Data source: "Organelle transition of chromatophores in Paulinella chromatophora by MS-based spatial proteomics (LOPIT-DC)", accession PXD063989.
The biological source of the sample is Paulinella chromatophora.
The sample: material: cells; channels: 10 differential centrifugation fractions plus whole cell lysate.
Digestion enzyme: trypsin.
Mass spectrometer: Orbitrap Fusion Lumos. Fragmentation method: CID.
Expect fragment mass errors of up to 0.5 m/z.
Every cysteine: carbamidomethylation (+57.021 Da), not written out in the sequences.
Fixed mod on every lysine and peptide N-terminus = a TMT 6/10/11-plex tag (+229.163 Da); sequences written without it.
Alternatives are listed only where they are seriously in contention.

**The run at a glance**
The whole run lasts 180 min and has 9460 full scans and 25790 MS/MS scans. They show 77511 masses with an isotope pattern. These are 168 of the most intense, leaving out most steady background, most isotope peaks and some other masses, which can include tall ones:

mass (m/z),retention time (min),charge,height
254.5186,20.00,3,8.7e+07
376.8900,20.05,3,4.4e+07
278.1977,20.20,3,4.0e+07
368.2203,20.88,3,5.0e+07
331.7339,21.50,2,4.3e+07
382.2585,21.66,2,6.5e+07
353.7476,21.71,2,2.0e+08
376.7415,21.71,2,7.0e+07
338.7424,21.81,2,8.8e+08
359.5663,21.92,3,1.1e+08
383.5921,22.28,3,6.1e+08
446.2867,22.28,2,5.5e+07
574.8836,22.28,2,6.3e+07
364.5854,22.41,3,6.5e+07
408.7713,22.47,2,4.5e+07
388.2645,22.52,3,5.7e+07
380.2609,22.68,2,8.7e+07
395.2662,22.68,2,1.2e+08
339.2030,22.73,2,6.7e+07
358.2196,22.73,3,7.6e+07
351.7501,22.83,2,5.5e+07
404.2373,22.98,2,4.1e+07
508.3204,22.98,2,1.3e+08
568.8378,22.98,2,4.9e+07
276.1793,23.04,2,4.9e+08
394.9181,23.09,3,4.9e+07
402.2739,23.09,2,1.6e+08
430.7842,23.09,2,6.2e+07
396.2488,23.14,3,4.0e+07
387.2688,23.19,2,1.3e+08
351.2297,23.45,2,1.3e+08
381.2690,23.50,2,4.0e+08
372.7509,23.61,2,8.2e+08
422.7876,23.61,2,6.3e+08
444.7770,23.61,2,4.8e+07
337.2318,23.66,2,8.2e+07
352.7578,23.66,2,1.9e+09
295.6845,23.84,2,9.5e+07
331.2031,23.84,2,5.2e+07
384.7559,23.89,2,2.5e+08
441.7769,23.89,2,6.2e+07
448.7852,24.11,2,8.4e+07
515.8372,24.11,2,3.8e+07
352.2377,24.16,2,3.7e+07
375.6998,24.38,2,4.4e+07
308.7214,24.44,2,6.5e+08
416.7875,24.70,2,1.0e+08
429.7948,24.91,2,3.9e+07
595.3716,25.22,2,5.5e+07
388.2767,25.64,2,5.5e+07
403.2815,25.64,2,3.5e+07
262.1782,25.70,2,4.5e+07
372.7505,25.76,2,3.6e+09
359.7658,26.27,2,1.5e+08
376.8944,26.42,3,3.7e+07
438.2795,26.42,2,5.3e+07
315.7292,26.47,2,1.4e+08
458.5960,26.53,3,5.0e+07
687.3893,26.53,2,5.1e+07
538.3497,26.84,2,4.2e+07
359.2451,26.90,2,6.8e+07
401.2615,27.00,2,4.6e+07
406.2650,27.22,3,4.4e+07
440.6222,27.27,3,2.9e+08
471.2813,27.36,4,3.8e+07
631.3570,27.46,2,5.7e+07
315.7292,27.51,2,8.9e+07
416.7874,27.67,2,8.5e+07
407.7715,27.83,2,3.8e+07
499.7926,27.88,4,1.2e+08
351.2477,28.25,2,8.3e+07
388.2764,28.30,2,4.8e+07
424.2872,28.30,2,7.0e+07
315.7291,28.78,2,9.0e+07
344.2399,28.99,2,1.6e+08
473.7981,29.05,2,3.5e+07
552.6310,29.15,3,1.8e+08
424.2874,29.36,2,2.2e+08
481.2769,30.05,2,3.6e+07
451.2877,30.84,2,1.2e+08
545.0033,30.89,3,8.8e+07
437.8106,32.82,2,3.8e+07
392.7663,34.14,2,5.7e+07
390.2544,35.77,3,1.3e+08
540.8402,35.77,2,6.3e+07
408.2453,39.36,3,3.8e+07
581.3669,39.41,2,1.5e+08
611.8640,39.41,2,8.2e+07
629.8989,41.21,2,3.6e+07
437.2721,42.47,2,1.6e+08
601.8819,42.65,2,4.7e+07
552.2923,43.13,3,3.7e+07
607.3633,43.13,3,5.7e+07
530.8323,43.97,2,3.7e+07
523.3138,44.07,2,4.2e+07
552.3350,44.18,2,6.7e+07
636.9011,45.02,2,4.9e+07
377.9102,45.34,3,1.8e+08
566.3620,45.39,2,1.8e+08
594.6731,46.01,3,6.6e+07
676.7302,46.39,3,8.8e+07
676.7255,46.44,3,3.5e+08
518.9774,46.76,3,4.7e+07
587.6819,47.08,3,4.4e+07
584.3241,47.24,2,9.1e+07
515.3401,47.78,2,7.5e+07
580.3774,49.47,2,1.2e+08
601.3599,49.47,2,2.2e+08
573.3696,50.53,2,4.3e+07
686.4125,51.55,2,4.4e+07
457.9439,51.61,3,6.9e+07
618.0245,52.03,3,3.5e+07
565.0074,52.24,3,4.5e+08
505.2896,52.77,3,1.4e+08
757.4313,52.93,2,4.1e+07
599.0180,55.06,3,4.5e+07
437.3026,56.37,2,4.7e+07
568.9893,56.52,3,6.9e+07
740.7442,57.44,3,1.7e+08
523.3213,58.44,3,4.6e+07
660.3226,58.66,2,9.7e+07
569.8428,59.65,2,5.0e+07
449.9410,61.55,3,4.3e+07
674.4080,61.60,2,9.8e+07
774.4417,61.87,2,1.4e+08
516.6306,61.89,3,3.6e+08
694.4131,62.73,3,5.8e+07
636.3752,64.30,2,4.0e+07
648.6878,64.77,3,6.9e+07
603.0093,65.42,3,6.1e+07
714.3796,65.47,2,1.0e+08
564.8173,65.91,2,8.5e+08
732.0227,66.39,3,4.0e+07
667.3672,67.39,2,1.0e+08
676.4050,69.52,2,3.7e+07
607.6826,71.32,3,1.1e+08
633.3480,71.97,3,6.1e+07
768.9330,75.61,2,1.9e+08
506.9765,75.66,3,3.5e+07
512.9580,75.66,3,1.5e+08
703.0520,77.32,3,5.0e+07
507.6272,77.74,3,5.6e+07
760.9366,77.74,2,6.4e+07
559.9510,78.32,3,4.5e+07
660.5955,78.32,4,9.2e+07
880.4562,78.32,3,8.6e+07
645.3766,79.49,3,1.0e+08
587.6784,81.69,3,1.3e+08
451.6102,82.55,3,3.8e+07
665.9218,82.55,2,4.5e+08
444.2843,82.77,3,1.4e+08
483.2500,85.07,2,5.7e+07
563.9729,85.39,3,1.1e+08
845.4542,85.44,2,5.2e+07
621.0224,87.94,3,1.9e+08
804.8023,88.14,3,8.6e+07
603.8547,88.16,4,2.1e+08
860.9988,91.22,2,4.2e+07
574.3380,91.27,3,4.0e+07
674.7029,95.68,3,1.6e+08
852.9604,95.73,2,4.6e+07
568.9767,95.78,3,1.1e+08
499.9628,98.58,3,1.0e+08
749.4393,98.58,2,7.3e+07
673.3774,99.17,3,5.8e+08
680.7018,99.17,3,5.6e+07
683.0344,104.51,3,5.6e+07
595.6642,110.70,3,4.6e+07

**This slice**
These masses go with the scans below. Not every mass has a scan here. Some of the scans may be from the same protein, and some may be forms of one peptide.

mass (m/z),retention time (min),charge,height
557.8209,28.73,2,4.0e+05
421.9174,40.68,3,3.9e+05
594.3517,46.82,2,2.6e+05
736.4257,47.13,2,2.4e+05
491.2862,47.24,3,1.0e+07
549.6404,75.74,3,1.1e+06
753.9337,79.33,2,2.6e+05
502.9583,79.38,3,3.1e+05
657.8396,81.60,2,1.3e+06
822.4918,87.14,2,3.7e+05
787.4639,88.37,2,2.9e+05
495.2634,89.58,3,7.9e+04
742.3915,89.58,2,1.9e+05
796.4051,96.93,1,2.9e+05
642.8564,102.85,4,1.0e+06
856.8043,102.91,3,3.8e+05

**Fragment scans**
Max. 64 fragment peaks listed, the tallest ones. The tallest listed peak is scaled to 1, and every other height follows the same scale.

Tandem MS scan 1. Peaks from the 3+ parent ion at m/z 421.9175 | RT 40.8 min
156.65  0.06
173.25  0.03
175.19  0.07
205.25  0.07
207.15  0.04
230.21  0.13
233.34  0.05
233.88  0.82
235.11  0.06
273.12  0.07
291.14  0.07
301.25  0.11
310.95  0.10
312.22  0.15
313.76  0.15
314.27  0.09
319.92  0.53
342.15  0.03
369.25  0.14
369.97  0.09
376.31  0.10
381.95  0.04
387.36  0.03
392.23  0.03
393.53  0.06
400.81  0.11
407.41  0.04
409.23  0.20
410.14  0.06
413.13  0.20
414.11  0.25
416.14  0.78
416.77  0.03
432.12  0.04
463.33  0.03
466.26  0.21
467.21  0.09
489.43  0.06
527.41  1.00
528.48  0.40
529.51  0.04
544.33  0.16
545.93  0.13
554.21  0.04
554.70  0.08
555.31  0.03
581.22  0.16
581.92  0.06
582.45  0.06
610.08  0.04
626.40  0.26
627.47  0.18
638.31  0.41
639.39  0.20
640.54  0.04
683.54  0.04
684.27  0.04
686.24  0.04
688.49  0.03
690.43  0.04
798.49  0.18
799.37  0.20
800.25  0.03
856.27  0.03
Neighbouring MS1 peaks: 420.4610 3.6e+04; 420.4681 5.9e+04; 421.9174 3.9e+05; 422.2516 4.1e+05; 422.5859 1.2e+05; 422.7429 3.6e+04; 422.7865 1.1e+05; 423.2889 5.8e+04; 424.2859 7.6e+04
Proposed sequence: LALVGDGPHR
Estimated confidence: 99%
Protein: SqdX (PCC_0430, B1X4K0, Paulinella chromatophora)
Peaks accounted for:
y1	175.19
y4 2+	233.88
y5 2+	291.14
y2	312.22
b4 2+	313.76
y6 2+	319.92
y7 2+	369.25
y3-NH3	392.23
y3	409.23
y3 13C	410.14
precursor-H2O 3+	416.14
y4	466.26
y4 13C	467.21
b3	527.41
b3 13C	528.48
y5	581.22
b4	626.40
y6	638.31
y6 13C	639.39
b5	683.54
b6	798.49

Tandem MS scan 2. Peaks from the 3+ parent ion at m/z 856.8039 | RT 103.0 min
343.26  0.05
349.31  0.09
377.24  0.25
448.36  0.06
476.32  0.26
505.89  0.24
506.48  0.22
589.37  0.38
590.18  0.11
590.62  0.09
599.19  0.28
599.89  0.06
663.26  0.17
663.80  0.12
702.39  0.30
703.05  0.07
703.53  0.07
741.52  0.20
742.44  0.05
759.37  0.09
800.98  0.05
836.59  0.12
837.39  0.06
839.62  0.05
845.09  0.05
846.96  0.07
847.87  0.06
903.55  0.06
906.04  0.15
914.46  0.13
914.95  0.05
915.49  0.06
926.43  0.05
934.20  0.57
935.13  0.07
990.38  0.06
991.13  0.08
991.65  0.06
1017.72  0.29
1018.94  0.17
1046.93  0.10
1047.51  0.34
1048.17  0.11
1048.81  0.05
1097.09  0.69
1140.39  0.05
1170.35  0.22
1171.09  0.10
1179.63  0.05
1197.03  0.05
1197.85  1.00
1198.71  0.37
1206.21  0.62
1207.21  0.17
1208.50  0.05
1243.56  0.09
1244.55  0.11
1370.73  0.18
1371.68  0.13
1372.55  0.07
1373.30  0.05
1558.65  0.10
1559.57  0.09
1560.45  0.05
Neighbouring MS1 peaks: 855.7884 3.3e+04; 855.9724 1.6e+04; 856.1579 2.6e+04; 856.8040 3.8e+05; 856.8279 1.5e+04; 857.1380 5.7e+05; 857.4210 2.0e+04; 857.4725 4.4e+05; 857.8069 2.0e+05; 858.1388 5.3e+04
Proposed sequence: FVLIGSGNPEEGELRPQLLDR
Estimated confidence: 99%
Protein: Mg-protoporphyrin IX chelatase (chlI, B1X5G3, Paulinella chromatophora)
Peaks accounted for:
a1	349.31
b1	377.24
a2	448.36
b2	476.32
y8 2+	505.89
b3	589.37
b3 13C	590.18
y10 2+	599.19
y11 2+	663.26
b4	702.39
y6	741.52
y6 13C	742.44
b5	759.37
b14 2+	836.59
b7	903.55
b15 2+	914.46
y17 2+	934.20
y18 2+	990.38
b8	1017.72
y19 2+	1047.51
b19 2+	1140.39
y10-NH3	1179.63
b20 2+	1197.85
b10	1243.56
b13	1558.65
b13 13C	1559.57

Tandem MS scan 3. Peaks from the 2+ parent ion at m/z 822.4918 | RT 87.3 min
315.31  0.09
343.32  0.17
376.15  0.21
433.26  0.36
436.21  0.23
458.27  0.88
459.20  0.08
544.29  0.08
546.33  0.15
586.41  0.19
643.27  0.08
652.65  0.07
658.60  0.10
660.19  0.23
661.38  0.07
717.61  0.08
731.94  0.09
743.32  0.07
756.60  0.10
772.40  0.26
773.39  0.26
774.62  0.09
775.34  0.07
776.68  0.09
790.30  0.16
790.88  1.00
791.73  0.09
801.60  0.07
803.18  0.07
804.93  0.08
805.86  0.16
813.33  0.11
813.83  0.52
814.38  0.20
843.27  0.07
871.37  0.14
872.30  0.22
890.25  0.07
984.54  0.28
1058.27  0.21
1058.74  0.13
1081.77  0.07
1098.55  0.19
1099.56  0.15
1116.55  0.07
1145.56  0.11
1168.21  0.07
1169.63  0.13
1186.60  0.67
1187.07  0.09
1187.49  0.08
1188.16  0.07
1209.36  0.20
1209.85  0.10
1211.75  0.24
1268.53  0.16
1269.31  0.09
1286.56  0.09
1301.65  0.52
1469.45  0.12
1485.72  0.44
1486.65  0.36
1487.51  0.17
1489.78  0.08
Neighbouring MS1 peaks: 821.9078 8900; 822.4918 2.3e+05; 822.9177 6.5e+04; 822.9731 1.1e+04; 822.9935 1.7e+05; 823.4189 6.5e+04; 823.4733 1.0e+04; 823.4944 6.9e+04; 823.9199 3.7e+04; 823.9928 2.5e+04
Proposed sequence: IDQGEVLNIGK
Estimated confidence: 99%
Protein: Mg-protoporphyrin IX chelatase (chlI, B1X5G3, Paulinella chromatophora)
Peaks accounted for:
a1	315.31
b1	343.32
y1	376.15
y2	433.26
b2	458.27
b2 13C	459.20
y3	546.33
b3	586.41
b4	643.27
y4	660.19
y4 13C	661.38
b5	772.40
y5	773.39
precursor-H2O 2+	813.83
b6	871.37
y6	872.30
b7	984.54
y8	1058.74
b8-NH3	1081.77
b8	1098.55
b8 13C	1099.56
y9-NH3	1169.63
y9	1186.60
b9	1211.75
b10	1268.53
y10	1301.65

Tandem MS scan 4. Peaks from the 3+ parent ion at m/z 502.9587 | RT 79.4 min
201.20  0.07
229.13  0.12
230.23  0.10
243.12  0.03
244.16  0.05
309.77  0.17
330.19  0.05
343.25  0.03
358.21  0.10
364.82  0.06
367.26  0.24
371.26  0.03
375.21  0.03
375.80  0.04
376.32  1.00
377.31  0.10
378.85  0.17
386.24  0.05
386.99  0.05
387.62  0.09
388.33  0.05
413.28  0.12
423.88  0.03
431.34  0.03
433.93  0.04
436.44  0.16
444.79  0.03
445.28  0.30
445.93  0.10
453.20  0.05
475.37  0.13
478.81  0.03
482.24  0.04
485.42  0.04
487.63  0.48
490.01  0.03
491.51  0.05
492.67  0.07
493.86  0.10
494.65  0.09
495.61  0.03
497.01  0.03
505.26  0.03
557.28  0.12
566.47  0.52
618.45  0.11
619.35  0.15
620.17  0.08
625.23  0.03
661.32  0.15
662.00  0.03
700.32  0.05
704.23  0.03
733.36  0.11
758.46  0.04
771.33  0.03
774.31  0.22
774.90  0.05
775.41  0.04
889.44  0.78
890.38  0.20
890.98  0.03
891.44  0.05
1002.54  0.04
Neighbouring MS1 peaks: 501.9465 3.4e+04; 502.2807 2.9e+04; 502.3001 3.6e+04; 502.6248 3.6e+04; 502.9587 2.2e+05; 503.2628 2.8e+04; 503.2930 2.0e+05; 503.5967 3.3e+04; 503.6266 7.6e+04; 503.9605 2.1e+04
Proposed sequence: LCGTIDIEK
Estimated confidence: 98%
Protein: Mg-protoporphyrin IX chelatase (chlI, B1X5G3, Paulinella chromatophora)
Peaks accounted for:
y3 2+	309.77
b1	343.25
y1-H2O or y4-H2O 2+	358.21
y4 2+	367.26
y1	376.32
y1 13C	377.31
b5-H2O 2+	378.85
b5 2+	387.62
y5 2+	423.88
b6-H2O 2+	436.44
b6 2+	445.28
a2	475.37
y7-H2O 2+	493.86
y2	505.26
b8-H2O 2+	557.28
b8 2+	566.47
y3	618.45
b4	661.32
y4	733.36
b5	774.31
b6	889.44
b6 13C	890.38
b7	1002.54

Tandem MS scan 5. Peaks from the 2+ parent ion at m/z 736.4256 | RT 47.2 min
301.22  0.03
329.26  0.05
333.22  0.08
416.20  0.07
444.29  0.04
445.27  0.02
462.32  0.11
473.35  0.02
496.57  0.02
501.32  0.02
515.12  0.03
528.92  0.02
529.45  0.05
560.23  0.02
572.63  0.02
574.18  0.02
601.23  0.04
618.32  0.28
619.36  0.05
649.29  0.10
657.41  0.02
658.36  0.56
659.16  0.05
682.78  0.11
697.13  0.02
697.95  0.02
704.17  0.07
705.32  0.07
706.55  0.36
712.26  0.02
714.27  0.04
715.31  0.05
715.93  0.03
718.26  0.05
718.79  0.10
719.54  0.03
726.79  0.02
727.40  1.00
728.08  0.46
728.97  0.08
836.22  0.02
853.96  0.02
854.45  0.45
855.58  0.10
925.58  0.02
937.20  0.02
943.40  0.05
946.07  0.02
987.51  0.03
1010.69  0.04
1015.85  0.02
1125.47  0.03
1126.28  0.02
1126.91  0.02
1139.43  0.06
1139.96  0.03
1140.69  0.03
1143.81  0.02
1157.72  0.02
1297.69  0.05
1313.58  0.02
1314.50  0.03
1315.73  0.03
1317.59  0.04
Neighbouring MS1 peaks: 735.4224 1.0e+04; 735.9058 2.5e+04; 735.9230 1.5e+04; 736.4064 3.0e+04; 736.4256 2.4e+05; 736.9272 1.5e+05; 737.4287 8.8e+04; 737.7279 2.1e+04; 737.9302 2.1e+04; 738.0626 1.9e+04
Proposed sequence: VSLPLDRETGR
Estimated confidence: 99%
Protein: RNA-binding protein RbpD (rbpA, B1X5L4, Paulinella chromatophora)
Peaks accounted for:
a1	301.22
b1	329.26
y3	333.22
b2	416.20
y4-H2O	444.29
y4	462.32
a3	501.32
y9 2+	528.92
b3	529.45
y5-NH3	601.23
y5	618.32
y5 13C	619.36
b10 2+	649.29
y6-H2O	715.31
precursor-H2O 2+	727.40
b6	854.45
b6 13C	855.58
y8-H2O	925.58
y8	943.40
b7	1010.69
b10	1297.69

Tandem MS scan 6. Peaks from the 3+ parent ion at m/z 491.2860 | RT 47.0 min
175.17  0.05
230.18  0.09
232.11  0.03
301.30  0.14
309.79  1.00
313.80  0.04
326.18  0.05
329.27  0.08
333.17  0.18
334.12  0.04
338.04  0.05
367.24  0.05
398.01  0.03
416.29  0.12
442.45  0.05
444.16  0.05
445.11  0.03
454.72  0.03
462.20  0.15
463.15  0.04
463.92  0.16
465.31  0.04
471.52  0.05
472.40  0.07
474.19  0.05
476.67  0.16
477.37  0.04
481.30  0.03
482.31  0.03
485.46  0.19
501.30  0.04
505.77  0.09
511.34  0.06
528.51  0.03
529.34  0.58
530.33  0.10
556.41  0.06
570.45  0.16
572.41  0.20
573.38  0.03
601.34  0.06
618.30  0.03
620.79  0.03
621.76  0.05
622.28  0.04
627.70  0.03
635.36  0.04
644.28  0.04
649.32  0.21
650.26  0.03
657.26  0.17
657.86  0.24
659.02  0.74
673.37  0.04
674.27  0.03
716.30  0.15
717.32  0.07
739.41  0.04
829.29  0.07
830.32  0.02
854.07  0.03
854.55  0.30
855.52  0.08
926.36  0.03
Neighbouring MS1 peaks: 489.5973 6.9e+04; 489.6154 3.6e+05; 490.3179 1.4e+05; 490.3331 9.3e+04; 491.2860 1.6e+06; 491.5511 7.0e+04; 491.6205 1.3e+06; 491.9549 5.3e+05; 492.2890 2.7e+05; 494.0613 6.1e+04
The same neutral mass as scan 5, in a different charge state and at about the same time. Recurring here: scan 5's b1, b2, b3, b6, b10 2+, y3, y4 and y5.
Proposed sequence: VSLPLDRETGR
Estimated confidence: 99%
Protein: RNA-binding protein RbpD (rbpA, B1X5L4, Paulinella chromatophora)
Peaks accounted for:
y1	175.17
y2	232.11
a1 or y5-NH3 2+	301.30
y5 2+	309.79
b1	329.27
y3	333.17
y6 2+	367.24
b2	416.29
y4	462.20
y4 13C	463.15
y8 2+	472.40
precursor-H2O 3+	485.46
b7 2+	505.77
b3-H2O	511.34
b3	529.34
b3 13C	530.33
b8 2+	570.45
y10 2+	572.41
y5	618.30
b10 2+	649.32
y6-NH3	716.30
y6-NH3 13C	717.32
b5	739.41
b6	854.55
b6 13C	855.52

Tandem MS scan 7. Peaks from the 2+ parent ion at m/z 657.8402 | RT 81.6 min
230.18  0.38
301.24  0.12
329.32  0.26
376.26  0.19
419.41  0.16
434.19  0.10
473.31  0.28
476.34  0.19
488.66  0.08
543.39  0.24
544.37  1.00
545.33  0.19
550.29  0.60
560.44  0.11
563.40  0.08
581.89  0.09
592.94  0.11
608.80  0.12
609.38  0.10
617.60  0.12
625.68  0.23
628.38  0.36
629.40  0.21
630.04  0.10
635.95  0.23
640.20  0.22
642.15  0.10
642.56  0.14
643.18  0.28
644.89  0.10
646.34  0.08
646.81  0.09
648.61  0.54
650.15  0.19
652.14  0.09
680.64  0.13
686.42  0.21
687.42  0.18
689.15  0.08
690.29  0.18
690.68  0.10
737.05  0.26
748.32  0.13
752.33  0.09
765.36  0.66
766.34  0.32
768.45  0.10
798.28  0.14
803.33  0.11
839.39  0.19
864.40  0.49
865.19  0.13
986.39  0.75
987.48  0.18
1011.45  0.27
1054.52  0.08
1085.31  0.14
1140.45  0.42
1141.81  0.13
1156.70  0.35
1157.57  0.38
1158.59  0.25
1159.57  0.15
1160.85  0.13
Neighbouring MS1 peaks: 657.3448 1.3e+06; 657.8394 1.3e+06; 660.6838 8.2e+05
Proposed sequence: VFCEVFER
Estimated confidence: 95%
Protein: Mg-protoporphyrin IX chelatase (chlI, B1X5G3, Paulinella chromatophora)
Peaks accounted for:
a1	301.24
b1	329.32
y3-NH3	434.19
b2	476.34
y4	550.29
precursor-H2O 2+	648.61
b4	765.36
b4 13C	766.34
y6	839.39
b5	864.40
y7	986.39
y7 13C	987.48
b6	1011.45
b7	1140.45

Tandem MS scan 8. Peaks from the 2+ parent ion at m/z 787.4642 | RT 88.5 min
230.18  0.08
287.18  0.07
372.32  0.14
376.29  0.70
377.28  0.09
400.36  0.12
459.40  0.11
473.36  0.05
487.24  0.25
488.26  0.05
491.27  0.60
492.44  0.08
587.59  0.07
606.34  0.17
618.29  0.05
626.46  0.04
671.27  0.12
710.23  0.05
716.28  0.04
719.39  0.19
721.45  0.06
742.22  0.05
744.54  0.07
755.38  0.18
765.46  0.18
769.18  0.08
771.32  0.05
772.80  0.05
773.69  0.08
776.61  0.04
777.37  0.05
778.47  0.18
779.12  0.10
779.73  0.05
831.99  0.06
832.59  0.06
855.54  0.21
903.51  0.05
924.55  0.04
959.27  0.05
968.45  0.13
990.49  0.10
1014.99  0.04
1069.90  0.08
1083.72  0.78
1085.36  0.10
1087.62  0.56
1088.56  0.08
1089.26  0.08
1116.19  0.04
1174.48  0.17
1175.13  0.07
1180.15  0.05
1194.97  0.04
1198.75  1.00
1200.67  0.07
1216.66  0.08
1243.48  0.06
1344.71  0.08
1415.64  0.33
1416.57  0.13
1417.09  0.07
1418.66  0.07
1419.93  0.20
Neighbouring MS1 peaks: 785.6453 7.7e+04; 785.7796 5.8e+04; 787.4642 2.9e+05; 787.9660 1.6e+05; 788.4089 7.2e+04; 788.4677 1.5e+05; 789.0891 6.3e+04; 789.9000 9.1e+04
Proposed sequence: GLSPSALIDDK
Estimated confidence: 99%
Protein: Glutamyl-tRNA(Gln) amidotransferase subunit B, organellar chromatophore (PCC_0364, B1X4D6, Paulinella chromatophora)
Peaks accounted for:
b1	287.18
a2	372.32
y1	376.29
y1 13C	377.28
b2	400.36
a3	459.40
y2-H2O	473.36
b3	487.24
b3 13C	488.26
y2	491.27
y2 13C	492.44
y3	606.34
b5	671.27
y4	719.39
precursor-H2O 2+	778.47
y5	832.59
b7	855.54
y6	903.51
b8	968.45
y7	990.49
b9	1083.72
y8	1087.62
y8 13C	1088.56
y9	1174.48
b10	1198.75

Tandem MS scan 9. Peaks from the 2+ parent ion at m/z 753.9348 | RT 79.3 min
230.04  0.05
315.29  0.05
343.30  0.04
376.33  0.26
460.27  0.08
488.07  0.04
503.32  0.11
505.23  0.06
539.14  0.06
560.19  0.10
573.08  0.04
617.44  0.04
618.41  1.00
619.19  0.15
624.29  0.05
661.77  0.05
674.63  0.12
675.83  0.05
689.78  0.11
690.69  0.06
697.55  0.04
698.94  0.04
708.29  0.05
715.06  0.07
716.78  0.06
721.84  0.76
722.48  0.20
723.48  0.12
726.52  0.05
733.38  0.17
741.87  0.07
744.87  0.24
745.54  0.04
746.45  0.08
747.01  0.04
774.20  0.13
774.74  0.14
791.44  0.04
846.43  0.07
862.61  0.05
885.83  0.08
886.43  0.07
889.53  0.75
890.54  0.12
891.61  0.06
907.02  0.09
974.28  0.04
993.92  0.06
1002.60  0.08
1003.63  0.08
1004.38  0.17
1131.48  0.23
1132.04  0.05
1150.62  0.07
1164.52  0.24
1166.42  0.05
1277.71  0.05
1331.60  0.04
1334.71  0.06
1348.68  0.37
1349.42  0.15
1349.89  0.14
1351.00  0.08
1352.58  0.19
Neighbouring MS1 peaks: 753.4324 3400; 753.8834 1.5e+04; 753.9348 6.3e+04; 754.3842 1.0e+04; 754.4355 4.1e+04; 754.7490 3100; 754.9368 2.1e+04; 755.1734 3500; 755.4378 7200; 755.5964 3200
Same neutral mass as scan 4, in a different charge state and at about the same time. Shared peaks include that scan's b1, b5, b6, b7, y1, y2, y3 and y4.
Proposed sequence: LCGTIDIEK
Estimated confidence: 99%
Protein: Mg-protoporphyrin IX chelatase (chlI, B1X5G3, Paulinella chromatophora)
Peaks accounted for:
a1	315.29
b1	343.30
y1	376.33
b2	503.32
y2	505.23
b3	560.19
y3	618.41
y4	733.38
precursor-H2O 2+	744.87
a5	746.45
b5	774.20
y5	846.43
b6	889.53
b6 13C	890.54
b7	1002.60
y7	1004.38
b8	1131.48
y8	1164.52

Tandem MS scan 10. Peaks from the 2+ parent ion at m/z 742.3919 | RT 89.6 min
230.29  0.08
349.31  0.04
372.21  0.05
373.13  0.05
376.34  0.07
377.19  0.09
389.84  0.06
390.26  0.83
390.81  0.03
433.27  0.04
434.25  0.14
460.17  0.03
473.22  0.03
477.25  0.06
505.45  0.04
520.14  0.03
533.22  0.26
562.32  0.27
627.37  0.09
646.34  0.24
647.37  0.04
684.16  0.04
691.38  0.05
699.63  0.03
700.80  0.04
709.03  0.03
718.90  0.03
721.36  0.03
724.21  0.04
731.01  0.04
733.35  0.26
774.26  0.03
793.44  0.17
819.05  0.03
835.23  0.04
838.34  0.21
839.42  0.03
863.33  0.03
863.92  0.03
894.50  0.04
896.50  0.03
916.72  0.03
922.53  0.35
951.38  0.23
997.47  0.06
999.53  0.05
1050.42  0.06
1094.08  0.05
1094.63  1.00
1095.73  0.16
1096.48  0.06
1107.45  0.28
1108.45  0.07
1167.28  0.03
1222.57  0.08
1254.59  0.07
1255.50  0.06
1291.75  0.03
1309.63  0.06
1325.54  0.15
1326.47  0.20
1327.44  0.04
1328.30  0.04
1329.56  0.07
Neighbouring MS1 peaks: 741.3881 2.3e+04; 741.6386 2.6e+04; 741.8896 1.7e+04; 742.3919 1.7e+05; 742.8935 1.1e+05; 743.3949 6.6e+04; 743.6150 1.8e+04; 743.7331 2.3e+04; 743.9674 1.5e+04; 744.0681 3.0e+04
Proposed sequence: FGVIFEGDGASR
Estimated confidence: 99%
Protein: arginine--tRNA ligase (argS, B1X4B8, Paulinella chromatophora)
Peaks accounted for:
a1	349.31
y4-H2O	372.21
b1	377.19
y4	390.26
b2	434.25
b3	533.22
y6	562.32
b4	646.34
b4 13C	647.37
y7	691.38
precursor-H2O 2+	733.35
b5	793.44
y8	838.34
y8 13C	839.42
a6	894.50
b6	922.53
y9	951.38
y10	1050.42
b8	1094.63
b8 13C	1095.73
y11	1107.45
y11 13C	1108.45
b10	1222.57
b11-H2O	1291.75
b11	1309.63

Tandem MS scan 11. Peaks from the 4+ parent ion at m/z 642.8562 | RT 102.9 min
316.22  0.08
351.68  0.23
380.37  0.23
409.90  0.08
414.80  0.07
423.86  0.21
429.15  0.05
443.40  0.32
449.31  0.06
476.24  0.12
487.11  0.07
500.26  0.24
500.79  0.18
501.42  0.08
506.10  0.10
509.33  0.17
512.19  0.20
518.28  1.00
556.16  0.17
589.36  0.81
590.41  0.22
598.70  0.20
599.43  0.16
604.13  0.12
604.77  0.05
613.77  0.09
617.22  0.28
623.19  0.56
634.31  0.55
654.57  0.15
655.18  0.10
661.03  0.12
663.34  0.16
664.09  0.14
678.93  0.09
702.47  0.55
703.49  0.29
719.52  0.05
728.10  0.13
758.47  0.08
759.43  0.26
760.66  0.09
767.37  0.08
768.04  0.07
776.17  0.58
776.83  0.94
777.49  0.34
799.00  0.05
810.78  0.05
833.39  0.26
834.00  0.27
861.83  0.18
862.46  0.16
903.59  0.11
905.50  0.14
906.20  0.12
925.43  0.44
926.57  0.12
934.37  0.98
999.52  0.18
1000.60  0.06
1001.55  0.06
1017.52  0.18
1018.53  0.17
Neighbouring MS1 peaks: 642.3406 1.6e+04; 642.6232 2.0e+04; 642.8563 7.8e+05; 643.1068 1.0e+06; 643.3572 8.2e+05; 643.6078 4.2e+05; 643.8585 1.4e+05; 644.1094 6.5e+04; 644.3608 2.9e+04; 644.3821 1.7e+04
Same neutral mass as scan 2, at another charge and at about the same time. Shared peaks include scan 2's b2, b3, b4, b5, b7, b8, y11 2+ and y17 2+.
Proposed sequence: FVLIGSGNPEEGELRPQLLDR
Estimated confidence: 99%
Protein: Mg-protoporphyrin IX chelatase (chlI, B1X5G3, Paulinella chromatophora)
Peaks accounted for:
y7 2+	449.31
b2	476.24
y13 3+	518.28
y14 3+	556.16
b3	589.36
b3 13C	590.41
y16 3+	604.13
y17 3+	623.19
y11 2+	663.34
b4	702.47
b4 13C	703.49
y12 2+	728.10
b5	759.43
y13 2+	776.83
y14 2+	833.39
y15 2+	861.83
b7	903.59
y16 2+ or b15-H2O 2+	905.50
y17 2+	934.37
b8-H2O	999.52
b8	1017.52

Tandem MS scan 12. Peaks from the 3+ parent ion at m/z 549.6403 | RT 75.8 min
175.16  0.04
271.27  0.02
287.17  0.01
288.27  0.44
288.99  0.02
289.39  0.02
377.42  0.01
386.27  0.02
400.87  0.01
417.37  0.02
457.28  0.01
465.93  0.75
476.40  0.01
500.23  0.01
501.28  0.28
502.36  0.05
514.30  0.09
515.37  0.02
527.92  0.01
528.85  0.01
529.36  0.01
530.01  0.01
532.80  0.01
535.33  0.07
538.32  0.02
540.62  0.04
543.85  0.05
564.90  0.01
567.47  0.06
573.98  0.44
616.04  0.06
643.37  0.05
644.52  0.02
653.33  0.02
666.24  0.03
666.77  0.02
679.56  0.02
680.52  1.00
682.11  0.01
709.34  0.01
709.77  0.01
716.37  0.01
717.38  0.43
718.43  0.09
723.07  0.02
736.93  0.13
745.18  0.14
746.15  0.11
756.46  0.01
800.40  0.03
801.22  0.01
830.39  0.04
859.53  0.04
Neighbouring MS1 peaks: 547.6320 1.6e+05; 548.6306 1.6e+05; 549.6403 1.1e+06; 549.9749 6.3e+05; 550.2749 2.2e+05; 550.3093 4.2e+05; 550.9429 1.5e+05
Proposed sequence: GVDTDLFRPELR
Estimated confidence: 99%
Protein: SqdX (PCC_0430, B1X4K0, Paulinella chromatophora)
Peaks accounted for:
y1	175.16
y2	288.27
b2	386.27
y7 2+	465.93
b3	501.28
b3 13C	502.36
y4	514.30
y4 13C	515.37
precursor-H2O 3+	543.85
b8 2+	567.47
y9 2+	573.98
b9 2+	616.04
y5-NH3	653.33
b10 2+	680.52
b5	717.38
b5 13C	718.43
b11 2+	736.93
b6	830.39

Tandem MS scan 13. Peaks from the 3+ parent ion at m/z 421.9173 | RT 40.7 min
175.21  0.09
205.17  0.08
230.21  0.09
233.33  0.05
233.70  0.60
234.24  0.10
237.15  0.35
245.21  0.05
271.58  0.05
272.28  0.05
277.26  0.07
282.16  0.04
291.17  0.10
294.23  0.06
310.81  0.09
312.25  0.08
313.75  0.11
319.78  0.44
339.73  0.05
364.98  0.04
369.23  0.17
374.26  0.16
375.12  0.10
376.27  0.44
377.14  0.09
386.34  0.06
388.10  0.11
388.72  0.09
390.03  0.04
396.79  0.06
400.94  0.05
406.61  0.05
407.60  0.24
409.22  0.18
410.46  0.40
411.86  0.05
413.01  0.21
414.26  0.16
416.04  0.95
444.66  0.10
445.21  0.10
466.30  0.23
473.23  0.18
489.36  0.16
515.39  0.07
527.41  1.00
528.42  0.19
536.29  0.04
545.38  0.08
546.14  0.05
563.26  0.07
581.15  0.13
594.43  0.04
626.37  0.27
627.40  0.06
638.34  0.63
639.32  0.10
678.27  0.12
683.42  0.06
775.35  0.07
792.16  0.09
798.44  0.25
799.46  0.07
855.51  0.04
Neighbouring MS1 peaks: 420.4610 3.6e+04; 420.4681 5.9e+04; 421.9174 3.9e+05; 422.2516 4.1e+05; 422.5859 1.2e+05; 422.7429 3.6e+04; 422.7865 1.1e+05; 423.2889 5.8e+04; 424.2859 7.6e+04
The same precursor as scan 1 and at about the same time. The peaks in common include that scan's y3, y4, y4 2+, y5, y5 2+, y6, y6 2+ and y7 2+.
Proposed sequence: LALVGDGPHR
Estimated confidence: 99%
Protein: SqdX (PCC_0430, B1X4K0, Paulinella chromatophora)
Peaks accounted for:
y1	175.21
y3 2+	205.17
y4 2+	233.70
y5 2+	291.17
y2-H2O	294.23
y6-H2O 2+	310.81
y2	312.25
y6 2+	319.78
y7 2+	369.23
a2	386.34
y3	409.22
precursor-H2O 3+	416.04
y4	466.30
b3	527.41
b3 13C	528.42
b9 2+	545.38
y5-H2O	563.26
y5	581.15
b4	626.37
b4 13C	627.40
y6	638.34
y6 13C	639.32
b5	683.42
b6	798.44
b6 13C	799.46
b7	855.51

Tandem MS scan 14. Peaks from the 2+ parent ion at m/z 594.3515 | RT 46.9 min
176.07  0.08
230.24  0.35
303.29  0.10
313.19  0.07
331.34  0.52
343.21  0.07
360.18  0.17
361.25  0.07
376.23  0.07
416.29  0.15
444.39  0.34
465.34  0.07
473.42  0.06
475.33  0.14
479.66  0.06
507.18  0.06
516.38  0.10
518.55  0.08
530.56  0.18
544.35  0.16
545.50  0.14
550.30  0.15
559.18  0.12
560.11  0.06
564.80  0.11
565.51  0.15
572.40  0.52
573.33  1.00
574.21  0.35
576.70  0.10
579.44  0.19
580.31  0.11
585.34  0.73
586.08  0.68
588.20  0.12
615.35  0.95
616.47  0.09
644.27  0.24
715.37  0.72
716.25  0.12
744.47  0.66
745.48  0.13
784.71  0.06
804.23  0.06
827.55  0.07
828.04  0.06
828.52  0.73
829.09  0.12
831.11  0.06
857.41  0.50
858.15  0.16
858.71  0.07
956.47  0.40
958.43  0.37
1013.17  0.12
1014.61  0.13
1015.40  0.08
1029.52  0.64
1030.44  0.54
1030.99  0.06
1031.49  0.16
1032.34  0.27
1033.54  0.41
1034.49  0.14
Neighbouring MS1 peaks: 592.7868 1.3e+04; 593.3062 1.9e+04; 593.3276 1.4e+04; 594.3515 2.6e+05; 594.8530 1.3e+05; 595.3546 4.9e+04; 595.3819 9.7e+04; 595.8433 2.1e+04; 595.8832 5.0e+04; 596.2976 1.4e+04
Proposed sequence: TIEAALQGR
Estimated confidence: 99%
Protein: Phosphoglucosamine mutase (PCC_0528, B1X4U3, Paulinella chromatophora)
Peaks accounted for:
a1	303.29
b1	331.34
y3-NH3	343.21
y3	360.18
a2	416.29
b2	444.39
y4	473.42
y5	544.35
b3	573.33
b3 13C	574.21
precursor-H2O 2+	585.34
y6	615.35
y6 13C	616.47
b4	644.27
b5	715.37
b5 13C	716.25
y7	744.47
y7 13C	745.48
b6	828.52
y8	857.41
b7	956.47

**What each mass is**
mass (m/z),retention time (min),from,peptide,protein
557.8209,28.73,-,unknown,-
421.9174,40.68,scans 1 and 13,LALVGDGPHR,SqdX (B1X4K0)
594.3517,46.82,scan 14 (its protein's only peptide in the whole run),TIEAALQGR,Phosphoglucosamine mutase (B1X4U3) (rests on one peptide)
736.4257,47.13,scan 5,VSLPLDRETGR,rbpA
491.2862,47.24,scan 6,VSLPLDRETGR,rbpA
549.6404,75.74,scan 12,GVDTDLFRPELR,SqdX (B1X4K0)
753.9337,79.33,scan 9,LCGTIDIEK,chlI
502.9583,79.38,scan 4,LCGTIDIEK,chlI
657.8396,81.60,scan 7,VFCEVFER,chlI
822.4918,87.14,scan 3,IDQGEVLNIGK,chlI
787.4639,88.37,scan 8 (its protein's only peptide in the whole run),GLSPSALIDDK,PCC_0364 (rests on one peptide)
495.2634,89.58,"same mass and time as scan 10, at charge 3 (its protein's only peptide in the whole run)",FGVIFEGDGASR,argS (rests on one peptide)
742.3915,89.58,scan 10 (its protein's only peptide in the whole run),FGVIFEGDGASR,argS (rests on one peptide)
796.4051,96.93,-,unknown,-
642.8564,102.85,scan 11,FVLIGSGNPEEGELRPQLLDR,chlI
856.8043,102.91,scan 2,FVLIGSGNPEEGELRPQLLDR,chlI

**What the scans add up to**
- Scans 1, 12 and 13: 2 peptides of SqdX (PCC_0430, B1X4K0, Paulinella chromatophora). These scans cover residues 173-184 and 230-239 of its 385 residues.
- Scans 2, 3, 4, 7, 9 and 11: 4 peptides of Mg-protoporphyrin IX chelatase (chlI, B1X5G3, Paulinella chromatophora). These scans cover residues 87-97, 114-122, 184-204 and 340-347 of its 362 residues.